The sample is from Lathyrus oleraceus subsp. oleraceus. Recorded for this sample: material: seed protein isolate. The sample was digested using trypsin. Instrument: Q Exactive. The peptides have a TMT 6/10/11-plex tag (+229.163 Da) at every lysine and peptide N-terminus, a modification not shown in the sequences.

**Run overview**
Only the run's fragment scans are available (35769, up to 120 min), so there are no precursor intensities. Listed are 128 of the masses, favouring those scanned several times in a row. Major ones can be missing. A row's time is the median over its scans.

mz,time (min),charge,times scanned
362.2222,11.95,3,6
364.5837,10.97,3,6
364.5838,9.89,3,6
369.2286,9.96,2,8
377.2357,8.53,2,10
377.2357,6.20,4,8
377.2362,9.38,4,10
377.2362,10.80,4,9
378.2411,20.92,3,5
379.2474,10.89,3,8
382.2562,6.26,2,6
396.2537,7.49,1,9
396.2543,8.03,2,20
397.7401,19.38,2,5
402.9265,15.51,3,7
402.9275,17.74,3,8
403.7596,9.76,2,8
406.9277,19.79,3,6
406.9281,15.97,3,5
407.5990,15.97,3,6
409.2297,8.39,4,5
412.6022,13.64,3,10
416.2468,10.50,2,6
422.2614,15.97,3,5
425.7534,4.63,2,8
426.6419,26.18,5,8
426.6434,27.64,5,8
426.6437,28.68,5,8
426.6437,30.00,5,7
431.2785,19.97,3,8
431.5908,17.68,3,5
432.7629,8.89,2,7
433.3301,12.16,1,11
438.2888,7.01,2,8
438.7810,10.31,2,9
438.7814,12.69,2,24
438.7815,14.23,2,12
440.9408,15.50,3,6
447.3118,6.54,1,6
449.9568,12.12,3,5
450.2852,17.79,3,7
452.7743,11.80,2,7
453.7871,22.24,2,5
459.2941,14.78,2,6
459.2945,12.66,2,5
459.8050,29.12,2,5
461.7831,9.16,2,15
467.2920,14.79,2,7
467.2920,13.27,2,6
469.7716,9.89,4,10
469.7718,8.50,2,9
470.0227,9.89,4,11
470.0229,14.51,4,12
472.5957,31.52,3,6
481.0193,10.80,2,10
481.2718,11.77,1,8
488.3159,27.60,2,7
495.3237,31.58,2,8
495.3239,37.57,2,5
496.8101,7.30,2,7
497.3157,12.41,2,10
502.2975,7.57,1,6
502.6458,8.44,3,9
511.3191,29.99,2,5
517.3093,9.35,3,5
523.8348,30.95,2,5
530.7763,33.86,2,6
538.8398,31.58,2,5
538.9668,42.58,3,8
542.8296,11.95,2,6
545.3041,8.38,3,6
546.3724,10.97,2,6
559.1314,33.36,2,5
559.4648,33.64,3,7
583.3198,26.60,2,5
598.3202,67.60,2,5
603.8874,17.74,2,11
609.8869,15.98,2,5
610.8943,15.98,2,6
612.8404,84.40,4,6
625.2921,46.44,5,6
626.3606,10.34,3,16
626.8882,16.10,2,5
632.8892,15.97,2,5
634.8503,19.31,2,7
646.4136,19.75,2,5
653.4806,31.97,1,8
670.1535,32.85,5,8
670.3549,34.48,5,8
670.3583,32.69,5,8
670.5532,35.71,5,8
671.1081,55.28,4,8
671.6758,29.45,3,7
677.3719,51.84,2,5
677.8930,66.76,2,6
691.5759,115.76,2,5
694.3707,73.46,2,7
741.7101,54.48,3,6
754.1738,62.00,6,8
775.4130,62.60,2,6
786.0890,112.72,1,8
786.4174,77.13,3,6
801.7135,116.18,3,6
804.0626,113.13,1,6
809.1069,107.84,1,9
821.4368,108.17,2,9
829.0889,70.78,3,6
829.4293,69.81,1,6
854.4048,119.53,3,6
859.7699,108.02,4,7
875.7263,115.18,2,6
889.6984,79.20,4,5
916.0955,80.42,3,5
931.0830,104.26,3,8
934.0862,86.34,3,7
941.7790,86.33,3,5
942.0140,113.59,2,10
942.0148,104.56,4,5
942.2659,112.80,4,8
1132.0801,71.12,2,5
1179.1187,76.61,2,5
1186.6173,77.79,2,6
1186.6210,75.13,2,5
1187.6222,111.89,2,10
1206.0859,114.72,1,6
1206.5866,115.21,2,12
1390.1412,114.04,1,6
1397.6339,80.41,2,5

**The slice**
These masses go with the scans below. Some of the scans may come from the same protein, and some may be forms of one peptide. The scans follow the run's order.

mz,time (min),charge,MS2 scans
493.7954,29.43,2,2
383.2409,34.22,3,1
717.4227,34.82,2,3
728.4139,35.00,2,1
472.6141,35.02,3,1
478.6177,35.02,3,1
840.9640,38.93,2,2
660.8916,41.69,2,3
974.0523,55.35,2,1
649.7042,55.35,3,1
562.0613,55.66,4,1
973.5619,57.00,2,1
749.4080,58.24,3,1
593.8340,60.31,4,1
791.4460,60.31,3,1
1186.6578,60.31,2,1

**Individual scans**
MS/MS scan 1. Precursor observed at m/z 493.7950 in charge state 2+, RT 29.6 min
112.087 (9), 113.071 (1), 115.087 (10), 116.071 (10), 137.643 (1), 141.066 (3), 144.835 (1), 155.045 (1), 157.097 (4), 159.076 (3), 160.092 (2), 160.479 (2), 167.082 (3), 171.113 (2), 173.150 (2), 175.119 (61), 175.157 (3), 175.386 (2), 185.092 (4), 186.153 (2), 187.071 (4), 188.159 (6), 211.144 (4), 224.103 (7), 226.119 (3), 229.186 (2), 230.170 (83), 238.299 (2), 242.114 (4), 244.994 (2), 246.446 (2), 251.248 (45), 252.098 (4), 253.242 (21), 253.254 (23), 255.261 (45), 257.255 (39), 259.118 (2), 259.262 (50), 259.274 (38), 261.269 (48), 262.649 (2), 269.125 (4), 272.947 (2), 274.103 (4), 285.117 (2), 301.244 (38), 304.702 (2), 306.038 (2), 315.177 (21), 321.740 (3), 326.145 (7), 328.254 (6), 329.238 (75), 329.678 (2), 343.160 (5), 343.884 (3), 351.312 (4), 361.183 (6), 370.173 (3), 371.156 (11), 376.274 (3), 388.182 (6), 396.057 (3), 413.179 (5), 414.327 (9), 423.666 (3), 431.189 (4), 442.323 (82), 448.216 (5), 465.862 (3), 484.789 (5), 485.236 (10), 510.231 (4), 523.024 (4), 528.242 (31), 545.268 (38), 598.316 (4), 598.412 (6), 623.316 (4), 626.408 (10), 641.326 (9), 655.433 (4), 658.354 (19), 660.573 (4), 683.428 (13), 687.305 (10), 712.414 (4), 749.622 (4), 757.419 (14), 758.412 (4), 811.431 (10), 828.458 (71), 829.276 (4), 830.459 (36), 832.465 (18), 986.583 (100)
Putative peptide: VLPSGER
Match probability: 99%
Close rivals: n/a
Protein: Seed biotin-containing protein SBP65 (SBP65, Q41060)
Peak labels:
  112.09 immonium R-17
  175.12 y1
  224.10 internal PSG-18
  230.17 tag ion
  242.11 internal PSG
  274.10 internal SGE
  301.24 a1
  329.24 b1
  329.68 y6^2+
  361.18 y3
  371.16 internal PSGE
  414.33 a2
  431.19 y4-17
  442.32 b2
  448.22 y4
  484.79 parent-18^2+
  528.24 y5-17
  545.27 y5
  598.41 a4
  626.41 b4
  641.33 y6-17
  655.43 a5
  658.35 y6
  683.43 b5
  986.58 parent

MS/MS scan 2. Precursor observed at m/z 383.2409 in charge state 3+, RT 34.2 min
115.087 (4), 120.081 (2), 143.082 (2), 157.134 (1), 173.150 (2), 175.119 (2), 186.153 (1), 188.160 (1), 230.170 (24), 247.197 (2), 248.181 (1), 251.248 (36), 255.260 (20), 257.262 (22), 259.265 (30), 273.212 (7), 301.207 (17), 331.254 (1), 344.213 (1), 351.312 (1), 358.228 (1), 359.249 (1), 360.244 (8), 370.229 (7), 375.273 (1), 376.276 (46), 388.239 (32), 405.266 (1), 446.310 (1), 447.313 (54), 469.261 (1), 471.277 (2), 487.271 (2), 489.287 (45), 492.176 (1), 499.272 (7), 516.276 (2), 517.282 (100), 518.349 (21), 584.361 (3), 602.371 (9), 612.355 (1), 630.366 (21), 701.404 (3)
Putative peptide: ASELAAK
Match probability: 98%
Close rivals: n/a
Protein: Seed biotin-containing protein SBP65 (SBP65, Q41060)
Peak labels:
  115.09 internal AA-28
  143.08 internal AA
  230.17 tag ion
  273.21 a1
  301.21 b1
  359.25 y1-17
  360.24 a2
  370.23 b2-18
  376.28 y1
  388.24 b2
  447.31 y2
  489.29 a3
  499.27 b3-18
  517.28 b3
  518.35 y3
  602.37 a4
  612.36 b4-18
  630.37 b4
  701.40 b5

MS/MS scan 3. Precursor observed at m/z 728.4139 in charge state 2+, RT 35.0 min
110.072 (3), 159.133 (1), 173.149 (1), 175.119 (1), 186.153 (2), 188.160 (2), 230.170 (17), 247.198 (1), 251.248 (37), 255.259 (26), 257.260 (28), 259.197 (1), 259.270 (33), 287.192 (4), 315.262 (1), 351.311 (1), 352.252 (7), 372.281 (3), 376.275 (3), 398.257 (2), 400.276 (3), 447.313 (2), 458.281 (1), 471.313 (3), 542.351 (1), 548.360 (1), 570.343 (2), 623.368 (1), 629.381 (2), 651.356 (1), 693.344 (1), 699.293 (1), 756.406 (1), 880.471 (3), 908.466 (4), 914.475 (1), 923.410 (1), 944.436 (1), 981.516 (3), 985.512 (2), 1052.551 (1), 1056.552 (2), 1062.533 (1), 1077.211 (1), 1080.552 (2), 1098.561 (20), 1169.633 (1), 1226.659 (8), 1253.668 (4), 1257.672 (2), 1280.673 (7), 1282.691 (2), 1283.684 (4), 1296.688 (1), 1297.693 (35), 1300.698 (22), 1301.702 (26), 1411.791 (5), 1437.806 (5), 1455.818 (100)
Putative peptide: GLAASAGETAK and a sodium ion in place of a proton (+21.982 Da), position not fixed by the fragments
Match probability: 40%
Close rivals: something else (60%)
Protein: Seed biotin-containing protein SBP65 (SBP65, Q41060), if the peptide is right
Peak labels:
  230.17 tag ion
  259.20 a1
  287.19 b1
  372.28 a2
  376.28 y1
  400.28 b2
  447.31 y2
  471.31 b3
  542.35 b4
  548.36 y3
  629.38 b5
  756.41 y5
  880.47 a8
  908.47 b8
  914.48 y7
  985.51 y8
  1052.55 a10
  1056.55 y9
  1062.53 b10-18
  1080.55 b10
  1169.63 y10
  1455.82 parent

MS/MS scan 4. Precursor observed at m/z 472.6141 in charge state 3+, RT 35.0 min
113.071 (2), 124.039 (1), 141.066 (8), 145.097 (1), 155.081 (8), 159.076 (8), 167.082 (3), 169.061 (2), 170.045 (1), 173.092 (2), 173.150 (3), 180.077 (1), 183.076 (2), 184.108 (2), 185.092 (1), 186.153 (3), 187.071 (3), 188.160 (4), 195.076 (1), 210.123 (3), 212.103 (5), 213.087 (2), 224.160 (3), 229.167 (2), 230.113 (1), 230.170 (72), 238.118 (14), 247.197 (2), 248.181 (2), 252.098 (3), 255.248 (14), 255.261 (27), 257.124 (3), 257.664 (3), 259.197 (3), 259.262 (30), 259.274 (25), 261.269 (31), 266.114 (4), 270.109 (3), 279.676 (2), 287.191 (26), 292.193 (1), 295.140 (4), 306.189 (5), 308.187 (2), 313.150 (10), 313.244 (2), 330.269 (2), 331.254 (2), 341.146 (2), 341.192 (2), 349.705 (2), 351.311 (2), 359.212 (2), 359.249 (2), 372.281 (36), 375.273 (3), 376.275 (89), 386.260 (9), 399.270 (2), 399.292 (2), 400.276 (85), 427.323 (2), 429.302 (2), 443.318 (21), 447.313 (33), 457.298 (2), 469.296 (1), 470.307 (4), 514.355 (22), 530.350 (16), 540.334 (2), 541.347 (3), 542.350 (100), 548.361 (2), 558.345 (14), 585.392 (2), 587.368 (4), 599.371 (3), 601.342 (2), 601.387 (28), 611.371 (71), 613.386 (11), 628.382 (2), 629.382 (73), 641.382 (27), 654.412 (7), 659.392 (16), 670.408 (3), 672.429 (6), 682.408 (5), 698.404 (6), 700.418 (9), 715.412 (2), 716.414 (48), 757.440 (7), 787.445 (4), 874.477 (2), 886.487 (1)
Putative peptide: GLAASAGET[-18.0106]AK
Match probability: 85%
Close rivals: something else (15%)
Protein: Seed biotin-containing protein SBP65 (SBP65, Q41060)
Peak labels:
  141.07 internal AS-18
  155.08 internal T[-18.0106]A
  159.08 internal AS
  169.06 internal GE-18
  185.09 internal ET[-18.0106]-28
  187.07 internal GE
  195.08 internal ET[-18.0106]-18
  212.10 internal AAS-18
  213.09 internal ET[-18.0106]
  224.16 y2^2+
  230.11 internal AAS
  230.17 tag ion
  252.10 internal GET[-18.0106]-18
  259.20 a1
  270.11 internal GET[-18.0106]
  287.19 b1
  341.15 internal AGET[-18.0106]
  349.71 y5-18^2+
  359.25 y1-17
  372.28 a2
  376.28 y1
  400.28 b2
  429.30 y2-18
  443.32 a3
  447.31 y2
  514.36 a4
  530.35 y3
  542.35 b4
  601.39 a5
  611.37 b5-18
  629.38 b5
  641.38 y4-18
  659.39 y4
  672.43 a6
  682.41 b6-18
  698.40 y5-18
  700.42 b6
  716.41 y5
  757.44 b7
  787.45 y6
  874.48 y7
  886.49 b8

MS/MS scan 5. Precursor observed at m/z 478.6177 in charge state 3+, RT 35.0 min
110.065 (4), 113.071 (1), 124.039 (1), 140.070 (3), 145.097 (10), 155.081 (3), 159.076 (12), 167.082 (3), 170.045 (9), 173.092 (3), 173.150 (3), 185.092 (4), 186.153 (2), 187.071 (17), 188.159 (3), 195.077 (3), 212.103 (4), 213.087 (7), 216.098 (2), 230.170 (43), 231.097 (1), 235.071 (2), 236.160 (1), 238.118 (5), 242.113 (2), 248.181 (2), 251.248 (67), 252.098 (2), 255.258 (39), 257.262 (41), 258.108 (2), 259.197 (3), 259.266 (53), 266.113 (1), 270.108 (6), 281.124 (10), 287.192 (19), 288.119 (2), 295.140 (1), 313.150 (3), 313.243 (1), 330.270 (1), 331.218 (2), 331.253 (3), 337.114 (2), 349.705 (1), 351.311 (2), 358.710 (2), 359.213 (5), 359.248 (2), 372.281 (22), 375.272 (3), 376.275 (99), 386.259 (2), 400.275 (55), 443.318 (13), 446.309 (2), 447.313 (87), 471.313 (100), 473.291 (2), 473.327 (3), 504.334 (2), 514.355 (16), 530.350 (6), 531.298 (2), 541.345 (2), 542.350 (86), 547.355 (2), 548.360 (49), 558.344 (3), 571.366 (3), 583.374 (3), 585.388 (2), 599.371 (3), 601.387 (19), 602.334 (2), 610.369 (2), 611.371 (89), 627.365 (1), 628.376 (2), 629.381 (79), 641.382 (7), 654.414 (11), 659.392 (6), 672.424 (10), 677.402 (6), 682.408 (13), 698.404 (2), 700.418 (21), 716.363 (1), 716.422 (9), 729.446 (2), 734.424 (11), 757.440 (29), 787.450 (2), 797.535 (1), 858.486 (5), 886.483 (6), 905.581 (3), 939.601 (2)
Against scan 4, the neutral mass is about 18.01 Da heavier. The peaks in common include that scan's b2, b4, b5, b6, b7, b8, y1 and y2. Moved by the same mass: that scan's y3 to 548.36, y4 to 677.40, y5 to 734.42.
Putative peptide: GLAASAGETAK
Match probability: 99%
Close rivals: n/a
Protein: Seed biotin-containing protein SBP65 (SBP65, Q41060)
Peak labels:
  145.10 internal TA-28
  155.08 internal TA-18
  159.08 internal AS
  173.09 internal TA
  187.07 internal GE
  213.09 internal ET-18
  216.10 internal SAG
  230.17 tag ion
  231.10 internal ET
  258.11 internal AGE
  259.20 a1
  270.11 internal GET-18
  287.19 b1
  288.12 internal GET
  358.71 y5-18^2+
  359.25 y1-17
  372.28 a2
  376.28 y1
  400.28 b2
  443.32 a3
  447.31 y2
  471.31 b3
  514.36 a4
  530.35 y3-18
  542.35 b4
  548.36 y3
  601.39 a5
  611.37 b5-18
  629.38 b5
  659.39 y4-18
  672.42 a6
  677.40 y4
  682.41 b6-18
  700.42 b6
  729.45 a7
  734.42 y5
  757.44 b7
  787.45 y6-18
  858.49 a8
  886.48 b8

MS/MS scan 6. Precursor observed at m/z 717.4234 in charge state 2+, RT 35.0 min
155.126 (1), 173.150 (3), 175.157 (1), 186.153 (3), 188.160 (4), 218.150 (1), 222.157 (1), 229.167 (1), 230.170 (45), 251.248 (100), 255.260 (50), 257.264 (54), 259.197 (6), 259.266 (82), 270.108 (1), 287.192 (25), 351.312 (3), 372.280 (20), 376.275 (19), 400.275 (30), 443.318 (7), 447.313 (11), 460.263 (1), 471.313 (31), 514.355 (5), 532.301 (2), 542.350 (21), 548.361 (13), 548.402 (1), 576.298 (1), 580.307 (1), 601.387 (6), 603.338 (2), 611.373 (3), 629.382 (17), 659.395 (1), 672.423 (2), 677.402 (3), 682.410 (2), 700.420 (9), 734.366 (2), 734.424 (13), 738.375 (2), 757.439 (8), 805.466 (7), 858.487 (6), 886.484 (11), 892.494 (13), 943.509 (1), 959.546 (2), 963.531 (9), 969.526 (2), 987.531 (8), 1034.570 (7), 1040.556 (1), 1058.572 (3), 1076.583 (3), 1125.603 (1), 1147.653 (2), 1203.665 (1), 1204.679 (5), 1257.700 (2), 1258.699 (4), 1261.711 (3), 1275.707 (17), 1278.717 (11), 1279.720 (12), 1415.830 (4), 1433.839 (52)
The same neutral mass as scan 5, in a different charge state and at about the same time. Recurring here: scan 5's b6, b7, b8, y1, y2, y3, y4 and y5.
Putative peptide: GLAASAGETAK
Match probability: 99%
Close rivals: n/a
Protein: Seed biotin-containing protein SBP65 (SBP65, Q41060)
Peak labels:
  230.17 tag ion
  259.20 a1
  287.19 b1
  372.28 a2
  376.28 y1
  400.28 b2
  443.32 a3
  447.31 y2
  471.31 b3
  514.36 a4
  542.35 b4
  548.36 y3
  601.39 a5
  611.37 b5-18
  629.38 b5
  659.40 y4-18
  672.42 a6
  677.40 y4
  682.41 b6-18
  700.42 b6
  734.42 y5
  757.44 b7
  805.47 y6
  858.49 a8
  886.48 b8
  892.49 y7
  963.53 y8
  969.53 b9-18
  987.53 b9
  1034.57 y9
  1040.56 b10-18
  1058.57 b10
  1147.65 y10
  1433.84 parent

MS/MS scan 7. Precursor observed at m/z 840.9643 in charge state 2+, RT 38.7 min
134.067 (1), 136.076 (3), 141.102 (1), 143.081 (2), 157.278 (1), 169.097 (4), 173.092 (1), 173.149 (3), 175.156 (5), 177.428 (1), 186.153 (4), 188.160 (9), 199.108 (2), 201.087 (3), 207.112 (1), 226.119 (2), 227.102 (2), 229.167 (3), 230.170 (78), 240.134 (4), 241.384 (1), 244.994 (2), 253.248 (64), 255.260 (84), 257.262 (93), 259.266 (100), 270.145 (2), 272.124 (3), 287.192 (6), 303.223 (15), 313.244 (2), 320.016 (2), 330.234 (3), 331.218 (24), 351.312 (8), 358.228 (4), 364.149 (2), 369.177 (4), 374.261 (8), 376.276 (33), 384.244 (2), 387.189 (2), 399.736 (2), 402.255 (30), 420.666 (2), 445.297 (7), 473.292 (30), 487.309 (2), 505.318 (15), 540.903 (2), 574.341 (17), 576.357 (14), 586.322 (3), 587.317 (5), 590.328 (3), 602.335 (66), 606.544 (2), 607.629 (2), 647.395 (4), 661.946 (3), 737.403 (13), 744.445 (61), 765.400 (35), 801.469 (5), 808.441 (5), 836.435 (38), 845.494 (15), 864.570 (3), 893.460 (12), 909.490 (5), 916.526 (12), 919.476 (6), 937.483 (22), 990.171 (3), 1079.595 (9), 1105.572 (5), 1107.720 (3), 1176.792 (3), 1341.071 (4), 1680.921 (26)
Putative peptide: TAAEYATPAAEK
Match probability: 99%
Close rivals: n/a
Protein: Seed biotin-containing protein SBP65 (SBP65, Q41060)
Peak labels:
  136.08 immonium Y
  141.10 internal PA-28
  143.08 internal AA
  169.10 internal PA
  173.09 internal AT
  199.11 internal TP
  201.09 internal AE
  230.17 tag ion
  240.13 internal PAA
  270.15 internal ATP
  272.12 internal AAE
  303.22 a1
  331.22 b1
  364.15 internal AEY
  369.18 internal PAAE
  374.26 a2
  376.28 y1
  384.24 b2-18
  402.26 b2
  445.30 a3
  473.29 b3
  487.31 y2-18
  505.32 y2
  574.34 a4
  576.36 y3
  602.34 b4
  647.40 y4
  737.40 a5
  744.45 y5
  765.40 b5
  808.44 a6
  836.44 b6
  845.49 y6
  909.49 a7
  916.53 y7
  919.48 b7-18
  937.48 b7
  1079.60 y8
  1105.57 b9
  1680.92 parent

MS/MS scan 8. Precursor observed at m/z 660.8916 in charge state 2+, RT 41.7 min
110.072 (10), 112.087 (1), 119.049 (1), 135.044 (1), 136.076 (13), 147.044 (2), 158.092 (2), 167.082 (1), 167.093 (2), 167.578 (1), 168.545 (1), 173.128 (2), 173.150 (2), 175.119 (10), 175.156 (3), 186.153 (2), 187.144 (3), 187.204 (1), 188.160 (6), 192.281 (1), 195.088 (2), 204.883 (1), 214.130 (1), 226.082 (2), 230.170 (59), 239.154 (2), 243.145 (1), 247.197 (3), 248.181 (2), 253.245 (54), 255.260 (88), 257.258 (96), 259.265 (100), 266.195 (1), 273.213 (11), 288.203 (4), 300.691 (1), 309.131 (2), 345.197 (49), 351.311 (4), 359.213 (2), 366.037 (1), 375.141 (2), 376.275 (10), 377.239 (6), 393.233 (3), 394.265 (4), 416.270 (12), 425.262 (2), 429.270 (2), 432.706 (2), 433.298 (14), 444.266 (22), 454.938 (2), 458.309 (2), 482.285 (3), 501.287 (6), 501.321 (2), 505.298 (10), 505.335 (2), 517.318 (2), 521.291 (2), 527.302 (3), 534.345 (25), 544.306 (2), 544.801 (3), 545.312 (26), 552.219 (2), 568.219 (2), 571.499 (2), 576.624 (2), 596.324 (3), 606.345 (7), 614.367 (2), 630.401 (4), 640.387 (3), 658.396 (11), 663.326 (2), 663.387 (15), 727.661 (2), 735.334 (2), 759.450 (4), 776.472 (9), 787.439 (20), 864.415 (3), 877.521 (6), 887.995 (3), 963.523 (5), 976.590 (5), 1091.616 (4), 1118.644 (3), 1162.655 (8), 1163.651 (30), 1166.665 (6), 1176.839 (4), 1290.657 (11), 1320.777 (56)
Putative peptide: DVTLETGK
Match probability: 99%
Close rivals: n/a
Protein: Seed biotin-containing protein SBP65 (SBP65, Q41060)
Peak labels:
  230.17 tag ion
  345.20 b1
  376.28 y1
  416.27 a2
  433.30 y2
  444.27 b2
  517.32 a3
  527.30 b3-18
  534.35 y3
  545.31 b3
  630.40 a4
  640.39 b4-18
  658.40 b4
  663.39 y4
  759.45 y5-17
  776.47 y5
  787.44 b5
  877.52 y6
  976.59 y7
  1320.78 parent

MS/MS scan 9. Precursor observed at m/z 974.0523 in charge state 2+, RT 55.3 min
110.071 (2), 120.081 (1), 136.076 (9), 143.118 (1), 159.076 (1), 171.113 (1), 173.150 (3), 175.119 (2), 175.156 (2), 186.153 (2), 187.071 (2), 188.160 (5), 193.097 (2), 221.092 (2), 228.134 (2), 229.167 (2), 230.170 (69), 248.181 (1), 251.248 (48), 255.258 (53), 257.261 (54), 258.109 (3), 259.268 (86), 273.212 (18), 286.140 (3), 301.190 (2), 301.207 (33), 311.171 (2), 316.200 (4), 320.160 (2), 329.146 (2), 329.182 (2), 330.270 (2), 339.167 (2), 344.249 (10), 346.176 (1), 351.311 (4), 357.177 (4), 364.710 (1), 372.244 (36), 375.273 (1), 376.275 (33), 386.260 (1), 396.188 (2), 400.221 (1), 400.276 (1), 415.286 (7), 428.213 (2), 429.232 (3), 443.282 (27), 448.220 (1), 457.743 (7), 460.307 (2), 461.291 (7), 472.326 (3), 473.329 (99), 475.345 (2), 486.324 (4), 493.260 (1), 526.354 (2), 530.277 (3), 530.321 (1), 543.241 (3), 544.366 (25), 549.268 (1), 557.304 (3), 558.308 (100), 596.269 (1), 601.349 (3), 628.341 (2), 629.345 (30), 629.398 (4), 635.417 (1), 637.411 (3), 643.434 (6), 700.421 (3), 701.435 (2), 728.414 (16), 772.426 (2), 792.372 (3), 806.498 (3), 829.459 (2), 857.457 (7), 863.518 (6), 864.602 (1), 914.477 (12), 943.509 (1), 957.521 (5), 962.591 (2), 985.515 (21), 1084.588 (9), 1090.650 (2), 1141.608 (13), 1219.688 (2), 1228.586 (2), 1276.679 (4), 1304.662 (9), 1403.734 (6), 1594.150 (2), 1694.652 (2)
Putative peptide: AAAN[+0.9840]AVEGAVGYVAPK
Match probability: 99%
Close rivals: n/a
Protein: Seed biotin-containing protein SBP65 (SBP65, Q41060)
Peak labels:
  136.08 immonium Y
  143.12 internal AV-28
  159.08 internal AN[+0.9840]-28
  171.11 internal AV
  187.07 internal AN[+0.9840]
  193.10 internal GY-28
  221.09 internal GY
  228.13 internal GAV
  230.17 tag ion
  258.11 internal AAN[+0.9840]
  273.21 a1
  286.14 internal N[+0.9840]AV
  301.21 b1
  320.16 internal VGY
  329.15 internal AAN[+0.9840]A
  344.25 a2
  357.18 internal AN[+0.9840]AV
  372.24 b2
  376.28 y1
  415.29 a3
  443.28 b3
  473.33 y2
  526.35 y3-18
  544.37 y3
  558.31 b4
  601.35 a5
  629.35 b5
  643.43 y4
  700.42 a6
  728.41 b6
  806.50 y5
  829.46 a7
  857.46 b7
  863.52 y6
  914.48 b8
  957.52 a9
  962.59 y7
  985.52 b9
  1084.59 b10
  1090.65 y9
  1141.61 b11
  1219.69 y10
  1276.68 a12
  1304.66 b12
  1403.73 b13

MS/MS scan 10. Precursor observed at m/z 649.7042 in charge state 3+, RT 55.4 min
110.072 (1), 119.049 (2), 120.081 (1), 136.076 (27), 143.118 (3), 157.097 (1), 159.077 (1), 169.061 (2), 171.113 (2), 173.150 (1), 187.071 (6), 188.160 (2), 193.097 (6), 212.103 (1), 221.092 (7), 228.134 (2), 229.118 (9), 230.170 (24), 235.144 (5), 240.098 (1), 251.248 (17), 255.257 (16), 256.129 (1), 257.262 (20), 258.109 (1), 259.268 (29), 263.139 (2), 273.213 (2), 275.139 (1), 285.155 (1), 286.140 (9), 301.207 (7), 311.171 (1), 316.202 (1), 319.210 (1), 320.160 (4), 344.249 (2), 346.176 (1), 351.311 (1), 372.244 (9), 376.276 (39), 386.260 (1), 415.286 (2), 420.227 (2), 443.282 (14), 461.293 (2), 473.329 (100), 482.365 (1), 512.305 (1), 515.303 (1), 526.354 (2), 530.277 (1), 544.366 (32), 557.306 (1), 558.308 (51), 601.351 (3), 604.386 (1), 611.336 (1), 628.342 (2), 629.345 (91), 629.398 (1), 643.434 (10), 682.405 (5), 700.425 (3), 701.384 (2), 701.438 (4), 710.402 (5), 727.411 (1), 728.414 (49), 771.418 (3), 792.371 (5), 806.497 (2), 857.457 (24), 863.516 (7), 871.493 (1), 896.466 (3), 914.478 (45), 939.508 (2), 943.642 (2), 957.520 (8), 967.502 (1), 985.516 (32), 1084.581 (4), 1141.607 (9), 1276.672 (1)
The same neutral mass as scan 9, at another charge and at about the same time. Shared peaks include that scan's b10, b11, y1, y2, y3, y4, y5 and y6.
Putative peptide: AAAN[+0.9840]AVEGAVGYVAPK
Match probability: 99%
Close rivals: n/a
Protein: Seed biotin-containing protein SBP65 (SBP65, Q41060)
Peak labels:
  136.08 immonium Y
  143.12 internal AV-28
  157.10 internal VG
  159.08 internal AN[+0.9840]-28
  171.11 internal AV
  187.07 internal AN[+0.9840]
  193.10 internal GY-28
  221.09 internal GY
  228.13 internal GAV
  229.12 internal VE
  230.17 tag ion
  235.14 internal YV-28
  258.11 internal AAN[+0.9840]
  263.14 internal YV
  273.21 a1
  285.16 internal GAVG
  286.14 internal N[+0.9840]AV
  301.21 b1
  320.16 internal VGY
  344.25 a2
  372.24 b2
  376.28 y1
  415.29 a3
  443.28 b3
  473.33 y2
  526.35 y3-18
  544.37 y3
  558.31 b4
  601.35 a5
  611.34 b5-18
  629.35 b5
  643.43 y4
  710.40 b6-18
  728.41 b6
  806.50 y5
  857.46 b7
  863.52 y6
  896.47 b8-18
  914.48 b8
  957.52 a9
  967.50 b9-18
  985.52 b9
  1084.58 b10
  1141.61 b11

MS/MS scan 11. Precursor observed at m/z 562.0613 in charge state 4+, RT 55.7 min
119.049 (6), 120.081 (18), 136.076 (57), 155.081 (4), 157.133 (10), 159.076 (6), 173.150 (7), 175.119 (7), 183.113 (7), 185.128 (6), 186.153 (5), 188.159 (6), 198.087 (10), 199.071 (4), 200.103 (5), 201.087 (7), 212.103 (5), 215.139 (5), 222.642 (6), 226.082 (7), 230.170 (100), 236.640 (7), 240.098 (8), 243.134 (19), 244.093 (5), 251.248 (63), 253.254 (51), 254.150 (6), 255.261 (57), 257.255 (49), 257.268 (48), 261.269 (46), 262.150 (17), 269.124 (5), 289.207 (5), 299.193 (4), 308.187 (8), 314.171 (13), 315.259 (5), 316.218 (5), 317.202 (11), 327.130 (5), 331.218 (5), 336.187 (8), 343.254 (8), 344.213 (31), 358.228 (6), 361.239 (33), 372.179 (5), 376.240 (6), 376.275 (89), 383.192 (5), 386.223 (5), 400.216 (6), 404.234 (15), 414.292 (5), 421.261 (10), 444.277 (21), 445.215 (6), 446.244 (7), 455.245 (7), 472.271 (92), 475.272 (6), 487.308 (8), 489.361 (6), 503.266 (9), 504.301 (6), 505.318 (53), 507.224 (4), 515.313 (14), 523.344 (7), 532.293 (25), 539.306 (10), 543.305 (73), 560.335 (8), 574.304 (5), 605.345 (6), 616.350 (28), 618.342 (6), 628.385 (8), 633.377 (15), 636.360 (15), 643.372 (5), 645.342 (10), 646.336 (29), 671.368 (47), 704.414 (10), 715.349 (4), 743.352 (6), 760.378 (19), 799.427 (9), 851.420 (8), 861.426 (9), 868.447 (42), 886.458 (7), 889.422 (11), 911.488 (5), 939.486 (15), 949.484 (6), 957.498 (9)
Putative peptide: NQAQQSALEALSAAQEK
Match probability: 99%
Close rivals: n/a
Protein: Seed biotin-containing protein SBP65 (SBP65, Q41060)
Peak labels:
  230.17 tag ion
  308.19 y3-18^2+
  314.17 internal ALE
  316.22 a1
  344.21 b1
  376.28 y1
  400.22 internal QSAL
  444.28 a2
  455.25 b2-17
  472.27 b2
  487.31 y2-18
  505.32 y2
  515.31 a3
  543.31 b3
  616.35 y3-17
  633.38 y3
  636.36 y10-17^2+
  643.37 a4
  671.37 b4
  704.41 y4
  799.43 b5
  868.45 b6-18
  886.46 b6
  939.49 b7-18
  957.50 b7

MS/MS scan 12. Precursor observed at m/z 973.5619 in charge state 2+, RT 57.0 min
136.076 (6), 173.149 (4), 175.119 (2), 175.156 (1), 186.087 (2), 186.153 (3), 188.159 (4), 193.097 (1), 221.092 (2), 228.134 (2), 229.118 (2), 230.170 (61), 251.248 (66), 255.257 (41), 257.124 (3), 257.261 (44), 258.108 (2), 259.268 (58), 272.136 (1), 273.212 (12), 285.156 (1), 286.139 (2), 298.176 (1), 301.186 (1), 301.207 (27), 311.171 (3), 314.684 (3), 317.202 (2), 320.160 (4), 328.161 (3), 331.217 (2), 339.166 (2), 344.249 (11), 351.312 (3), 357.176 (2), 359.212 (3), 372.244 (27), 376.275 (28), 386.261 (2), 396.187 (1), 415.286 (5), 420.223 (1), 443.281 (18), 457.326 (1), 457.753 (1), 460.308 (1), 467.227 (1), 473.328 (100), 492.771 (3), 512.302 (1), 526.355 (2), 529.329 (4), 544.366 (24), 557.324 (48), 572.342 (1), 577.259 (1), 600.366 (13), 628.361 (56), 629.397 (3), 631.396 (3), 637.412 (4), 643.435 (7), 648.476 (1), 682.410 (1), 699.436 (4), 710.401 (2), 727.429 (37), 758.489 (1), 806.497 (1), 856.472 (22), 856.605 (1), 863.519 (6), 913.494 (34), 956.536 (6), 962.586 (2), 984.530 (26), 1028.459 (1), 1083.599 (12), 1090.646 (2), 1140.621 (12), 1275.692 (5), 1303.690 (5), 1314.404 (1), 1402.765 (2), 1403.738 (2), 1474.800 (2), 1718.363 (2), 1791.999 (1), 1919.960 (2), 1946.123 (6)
Compared with scan 9, the neutral mass is about 0.98 Da lighter. Shared peaks include that scan's y1, y2, y3, y4, y5, y6, y7 and y9. Moved by the same mass: that scan's b4 to 557.32, b5 to 628.36, b6 to 727.43, b7 to 856.47, b8 to 913.49.
Putative peptide: AAANAVEGAVGYVAPK
Match probability: 99%
Close rivals: n/a
Protein: Seed biotin-containing protein SBP65 (SBP65, Q41060)
Peak labels:
  136.08 immonium Y
  186.09 internal AN
  193.10 internal GY-28
  221.09 internal GY
  228.13 internal GAV
  229.12 internal VE
  230.17 tag ion
  257.12 internal AAN
  258.11 internal EGA
  273.21 a1
  285.16 internal NAV
  286.14 internal VEG
  301.21 b1
  320.16 internal VGY
  328.16 internal AANA
  344.25 a2
  357.18 internal AVEG
  372.24 b2
  376.28 y1
  415.29 a3
  443.28 b3
  473.33 y2
  526.36 y3-18
  529.33 a4
  544.37 y3
  557.32 b4
  600.37 a5
  628.36 b5
  643.44 y4
  699.44 a6
  710.40 b6-17
  727.43 b6
  806.50 y5
  856.47 b7
  863.52 y6
  913.49 b8
  956.54 a9
  962.59 y7
  984.53 b9
  1083.60 b10
  1090.65 y9
  1140.62 b11
  1275.69 a12
  1303.69 b12
  1946.12 parent

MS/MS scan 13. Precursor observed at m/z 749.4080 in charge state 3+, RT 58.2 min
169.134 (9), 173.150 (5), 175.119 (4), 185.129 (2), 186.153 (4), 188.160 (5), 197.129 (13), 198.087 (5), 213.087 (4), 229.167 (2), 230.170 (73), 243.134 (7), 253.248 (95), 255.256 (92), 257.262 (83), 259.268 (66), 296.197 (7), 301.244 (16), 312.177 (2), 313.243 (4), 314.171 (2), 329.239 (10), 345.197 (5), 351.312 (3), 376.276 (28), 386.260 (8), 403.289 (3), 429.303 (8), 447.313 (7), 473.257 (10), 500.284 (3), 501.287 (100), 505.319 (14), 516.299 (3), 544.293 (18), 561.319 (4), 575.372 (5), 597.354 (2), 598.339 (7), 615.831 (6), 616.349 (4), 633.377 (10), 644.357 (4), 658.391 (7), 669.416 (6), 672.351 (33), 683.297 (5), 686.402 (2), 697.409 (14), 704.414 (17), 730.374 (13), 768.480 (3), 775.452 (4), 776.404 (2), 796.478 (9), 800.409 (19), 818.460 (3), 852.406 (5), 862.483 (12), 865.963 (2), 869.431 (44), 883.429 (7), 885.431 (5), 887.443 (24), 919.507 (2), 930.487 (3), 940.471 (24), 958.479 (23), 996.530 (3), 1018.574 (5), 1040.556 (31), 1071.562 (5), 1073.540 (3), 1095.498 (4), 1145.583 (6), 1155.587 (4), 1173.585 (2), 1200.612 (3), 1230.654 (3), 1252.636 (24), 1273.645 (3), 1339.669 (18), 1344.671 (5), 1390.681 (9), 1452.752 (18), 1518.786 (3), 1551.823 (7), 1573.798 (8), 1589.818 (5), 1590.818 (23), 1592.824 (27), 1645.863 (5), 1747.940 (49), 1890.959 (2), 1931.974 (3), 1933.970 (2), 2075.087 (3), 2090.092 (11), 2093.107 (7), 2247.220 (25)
Compared with scan 11, this peptide measures about 0.99 Da heavier. Shared peaks include scan 11's y1, y2, y3 and y4. Shifted by that mass: that scan's b1 to 345.20, b2 to 473.26, b3 to 544.29, b4 to 672.35, b5 to 800.41.
Putative peptide: N[+0.9840]QAQQSALEALSAAQEK
Match probability: 99%
Close rivals: n/a
Protein: Seed biotin-containing protein SBP65 (SBP65, Q41060)
Peak labels:
  230.17 tag ion
  314.17 internal ALE
  345.20 b1
  376.28 y1
  473.26 b2
  505.32 y2
  516.30 a3
  544.29 b3
  616.35 y3-17
  633.38 y3
  644.36 a4
  672.35 b4
  686.40 y4-18
  704.41 y4
  775.45 y5
  800.41 b5
  862.48 y6
  869.43 b6-18
  887.44 b6
  930.49 a7
  940.47 b7-18
  958.48 b7
  1071.56 b8
  1200.61 b9

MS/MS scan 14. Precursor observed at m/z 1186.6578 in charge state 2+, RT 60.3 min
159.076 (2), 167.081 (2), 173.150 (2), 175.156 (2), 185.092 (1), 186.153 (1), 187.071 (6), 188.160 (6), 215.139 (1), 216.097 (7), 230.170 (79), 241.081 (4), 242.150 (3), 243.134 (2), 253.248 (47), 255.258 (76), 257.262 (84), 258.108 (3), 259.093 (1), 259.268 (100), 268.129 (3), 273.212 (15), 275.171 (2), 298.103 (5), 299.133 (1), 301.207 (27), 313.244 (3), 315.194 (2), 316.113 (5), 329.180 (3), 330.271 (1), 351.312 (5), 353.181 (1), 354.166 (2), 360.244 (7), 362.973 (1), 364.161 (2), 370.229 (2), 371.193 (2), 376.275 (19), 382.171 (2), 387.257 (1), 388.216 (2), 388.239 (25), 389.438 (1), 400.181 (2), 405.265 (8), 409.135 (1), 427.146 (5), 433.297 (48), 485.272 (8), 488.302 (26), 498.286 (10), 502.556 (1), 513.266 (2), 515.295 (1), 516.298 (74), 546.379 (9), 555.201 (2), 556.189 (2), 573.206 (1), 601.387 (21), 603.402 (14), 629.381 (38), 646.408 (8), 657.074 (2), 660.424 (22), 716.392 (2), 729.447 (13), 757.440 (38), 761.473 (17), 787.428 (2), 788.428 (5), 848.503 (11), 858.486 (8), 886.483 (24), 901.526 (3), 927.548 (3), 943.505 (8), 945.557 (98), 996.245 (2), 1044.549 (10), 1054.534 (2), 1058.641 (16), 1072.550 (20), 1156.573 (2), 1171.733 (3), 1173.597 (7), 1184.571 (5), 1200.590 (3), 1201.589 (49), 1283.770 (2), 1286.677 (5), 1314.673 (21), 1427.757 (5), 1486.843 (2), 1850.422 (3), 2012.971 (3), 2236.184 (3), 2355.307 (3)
Putative peptide: ASQLQEGEEILPSTGGIGK
Match probability: 99%
Close rivals: n/a
Protein: Seed biotin-containing protein SBP65 (SBP65, Q41060)
Peak labels:
  159.08 internal TG
  167.08 internal PS-18
  185.09 internal PS
  187.07 internal EG
  215.14 internal EI-28
  216.10 internal SQ
  230.17 tag ion
  241.08 internal EE-18
  242.15 internal QL
  243.13 internal EI
  258.11 internal QE
  259.09 internal EE
  273.21 a1
  298.10 internal EGE-18
  301.21 b1
  316.11 internal EGE
  329.18 internal SQL
  353.18 internal LQE-18
  360.24 a2
  370.23 b2-18
  371.19 internal LQE
  376.28 y1
  388.24 b2
  400.18 internal PSTGG
  433.30 y2
  488.30 a3
  498.29 b3-18
  513.27 internal PSTGGI
  516.30 b3
  546.38 y3
  601.39 a4
  603.40 y4
  629.38 b4
  660.42 y5
  729.45 a5
  757.44 b5
  761.47 y6
  848.50 y7
  858.49 a6
  886.48 b6
  927.55 y8-18
  943.51 b7
  945.56 y8
  1044.55 a8
  1054.53 b8-18
  1058.64 y9
  1072.55 b8
  1171.73 y10
  1173.60 a9
  1184.57 b9-17
  1201.59 b9
  1286.68 a10
  1314.67 b10
  1427.76 b11
  1486.84 y13

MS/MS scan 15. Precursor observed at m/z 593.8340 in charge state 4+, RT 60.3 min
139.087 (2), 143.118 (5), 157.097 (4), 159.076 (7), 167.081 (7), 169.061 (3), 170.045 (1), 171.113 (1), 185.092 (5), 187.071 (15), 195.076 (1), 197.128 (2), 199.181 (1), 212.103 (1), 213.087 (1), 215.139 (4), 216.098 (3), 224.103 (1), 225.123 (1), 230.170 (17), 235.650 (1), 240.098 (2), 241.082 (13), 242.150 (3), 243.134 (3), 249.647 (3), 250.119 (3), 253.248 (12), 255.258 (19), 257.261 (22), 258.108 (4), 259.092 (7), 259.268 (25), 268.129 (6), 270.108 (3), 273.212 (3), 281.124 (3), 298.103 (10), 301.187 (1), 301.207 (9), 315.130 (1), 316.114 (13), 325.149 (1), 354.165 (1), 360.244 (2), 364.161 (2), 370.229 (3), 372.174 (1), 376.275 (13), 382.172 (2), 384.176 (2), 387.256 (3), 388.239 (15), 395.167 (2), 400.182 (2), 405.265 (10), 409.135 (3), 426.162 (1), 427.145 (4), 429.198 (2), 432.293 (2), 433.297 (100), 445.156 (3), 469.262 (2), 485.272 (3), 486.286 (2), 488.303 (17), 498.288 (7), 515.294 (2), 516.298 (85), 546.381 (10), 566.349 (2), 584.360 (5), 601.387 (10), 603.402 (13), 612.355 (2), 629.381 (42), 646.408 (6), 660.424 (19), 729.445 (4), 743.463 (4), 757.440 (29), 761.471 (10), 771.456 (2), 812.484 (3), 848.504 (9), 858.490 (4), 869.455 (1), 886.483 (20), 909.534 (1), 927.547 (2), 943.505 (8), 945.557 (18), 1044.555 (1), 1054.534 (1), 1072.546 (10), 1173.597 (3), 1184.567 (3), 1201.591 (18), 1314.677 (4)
Same neutral mass as scan 14, at another charge and at about the same time. Recurring here: scan 14's y1, y2, y3, y4, y5, y6, y7 and y8.
Putative peptide: ASQLQEGEEILPSTGGIGK
Match probability: 99%
Close rivals: n/a
Protein: Seed biotin-containing protein SBP65 (SBP65, Q41060)
Peak labels:
  143.12 internal GI-28
  157.10 internal PS-28
  159.08 internal TG
  167.08 internal PS-18
  169.06 internal EG-18
  171.11 internal GI
  185.09 internal PS
  187.07 internal EG
  215.14 internal EI-28
  216.10 internal SQ
  225.12 internal EI-18
  230.17 tag ion
  240.10 internal QE-18
  241.08 internal EE-18
  242.15 internal QL
  243.13 internal EI
  258.11 internal QE
  259.09 internal EE
  273.21 a1
  298.10 internal EGE-18
  301.21 b1
  315.13 internal QEG
  316.11 internal EGE
  354.17 internal EEI-18
  360.24 a2
  370.23 b2-18
  372.17 internal EEI
  376.28 y1
  388.24 b2
  400.18 internal PSTGG
  429.20 internal GEEI
  433.30 y2
  445.16 internal EGEE
  488.30 a3
  498.29 b3-18
  516.30 b3
  546.38 y3
  601.39 a4
  603.40 y4
  612.36 b4-17
  629.38 b4
  660.42 y5
  729.45 a5
  743.46 y6-18
  757.44 b5
  761.47 y6
  848.50 y7
  858.49 a6
  869.46 b6-17
  886.48 b6
  927.55 y8-18
  943.51 b7
  945.56 y8
  1044.56 a8
  1054.53 b8-18
  1072.55 b8
  1173.60 a9
  1184.57 b9-17
  1201.59 b9
  1314.68 b10

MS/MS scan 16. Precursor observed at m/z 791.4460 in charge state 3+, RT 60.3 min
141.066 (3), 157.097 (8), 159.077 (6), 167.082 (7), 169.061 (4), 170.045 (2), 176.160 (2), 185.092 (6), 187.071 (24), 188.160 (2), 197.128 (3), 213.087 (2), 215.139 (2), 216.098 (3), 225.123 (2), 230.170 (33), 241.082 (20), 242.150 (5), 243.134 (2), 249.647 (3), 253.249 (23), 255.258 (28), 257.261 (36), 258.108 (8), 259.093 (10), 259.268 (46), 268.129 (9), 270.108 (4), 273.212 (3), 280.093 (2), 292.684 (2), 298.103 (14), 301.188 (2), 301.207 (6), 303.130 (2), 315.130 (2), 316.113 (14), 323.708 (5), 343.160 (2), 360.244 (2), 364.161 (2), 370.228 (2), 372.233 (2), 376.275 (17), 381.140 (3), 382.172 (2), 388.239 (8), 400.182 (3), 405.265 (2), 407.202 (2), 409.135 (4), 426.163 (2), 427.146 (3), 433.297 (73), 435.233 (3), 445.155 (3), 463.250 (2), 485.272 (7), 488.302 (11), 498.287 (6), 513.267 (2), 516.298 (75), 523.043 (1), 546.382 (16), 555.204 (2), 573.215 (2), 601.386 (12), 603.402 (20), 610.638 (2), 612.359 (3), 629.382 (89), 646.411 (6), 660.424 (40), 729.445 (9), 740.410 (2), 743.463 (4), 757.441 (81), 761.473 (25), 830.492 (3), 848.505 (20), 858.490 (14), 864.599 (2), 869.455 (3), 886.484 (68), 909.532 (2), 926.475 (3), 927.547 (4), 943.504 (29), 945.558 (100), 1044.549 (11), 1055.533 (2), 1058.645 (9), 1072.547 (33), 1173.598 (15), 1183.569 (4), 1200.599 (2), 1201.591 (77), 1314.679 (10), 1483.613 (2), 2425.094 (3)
The same neutral mass as scan 15, in a different charge state and at about the same time. Recurring here: scan 15's y1, y2, y3, y4, y5, y6, y7 and y8.
Putative peptide: ASQLQEGEEILPSTGGIGK
Match probability: 90%
Close rivals: n/a
Protein: Seed biotin-containing protein SBP65 (SBP65, Q41060)
Peak labels:
  141.07 internal TG-18
  157.10 internal PS-28
  159.08 internal TG
  167.08 internal PS-18
  169.06 internal EG-18
  185.09 internal PS
  187.07 internal EG
  215.14 internal EI-28
  216.10 internal SQ
  225.12 internal EI-18
  230.17 tag ion
  241.08 internal EE-18
  242.15 internal QL
  243.13 internal EI
  258.11 internal QE
  259.09 internal EE
  273.21 a1
  298.10 internal EGE-18
  301.21 b1
  303.13 internal STGG
  315.13 internal QEG
  316.11 internal EGE
  343.16 internal PSTG
  360.24 a2
  370.23 b2-18
  372.23 y6-18^2+
  376.28 y1
  388.24 b2
  400.18 internal PSTGG
  433.30 y2
  445.16 internal EGEE
  488.30 a3
  498.29 b3-18
  513.27 internal PSTGGI
  516.30 b3
  546.38 y3
  601.39 a4
  603.40 y4
  612.36 b4-17
  629.38 b4
  660.42 y5
  729.45 a5
  740.41 b5-17
  743.46 y6-18
  757.44 b5
  761.47 y6
  830.49 y7-18
  848.51 y7
  858.49 a6
  869.46 b6-17
  886.48 b6
  926.48 b7-17
  927.55 y8-18
  943.50 b7
  945.56 y8
  1044.55 a8
  1058.65 y9
  1072.55 b8
  1173.60 a9
  1183.57 b9-18
  1201.59 b9
  1314.68 b10

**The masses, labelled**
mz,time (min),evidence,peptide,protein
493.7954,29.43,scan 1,VLPSGER,SBP65
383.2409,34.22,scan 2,ASELAAK,SBP65
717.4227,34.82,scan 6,GLAASAGETAK,SBP65
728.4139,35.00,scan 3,GLAASAGETAK with a sodium ion in place of a proton (+21.982 Da); the site is not settled (only a guess),"SBP65, if the peptide is right"
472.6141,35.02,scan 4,GLAASAGET[-18.0106]AK,SBP65
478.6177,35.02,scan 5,GLAASAGETAK,SBP65
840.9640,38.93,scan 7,TAAEYATPAAEK,SBP65
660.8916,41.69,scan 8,DVTLETGK,SBP65
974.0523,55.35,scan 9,AAAN[+0.9840]AVEGAVGYVAPK,SBP65
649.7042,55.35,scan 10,AAAN[+0.9840]AVEGAVGYVAPK,SBP65
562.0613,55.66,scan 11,NQAQQSALEALSAAQEK,SBP65
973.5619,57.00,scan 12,AAANAVEGAVGYVAPK,SBP65
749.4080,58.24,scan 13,N[+0.9840]QAQQSALEALSAAQEK,SBP65
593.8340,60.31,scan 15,ASQLQEGEEILPSTGGIGK,SBP65
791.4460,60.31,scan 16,ASQLQEGEEILPSTGGIGK,SBP65
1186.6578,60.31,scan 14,ASQLQEGEEILPSTGGIGK,SBP65

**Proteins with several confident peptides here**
- Scans 1, 2, 4, 5, 6, 7, 8, 9, 10, 11, 12, 13, 14, 15 and 16: 8 peptides of Seed biotin-containing protein SBP65 (SBP65, Q41060). These scans cover residues 173-189, 275-286, 296-303, 348-370, 377-387 and 406-431 of its 551 residues. Scan 3 may belong here too.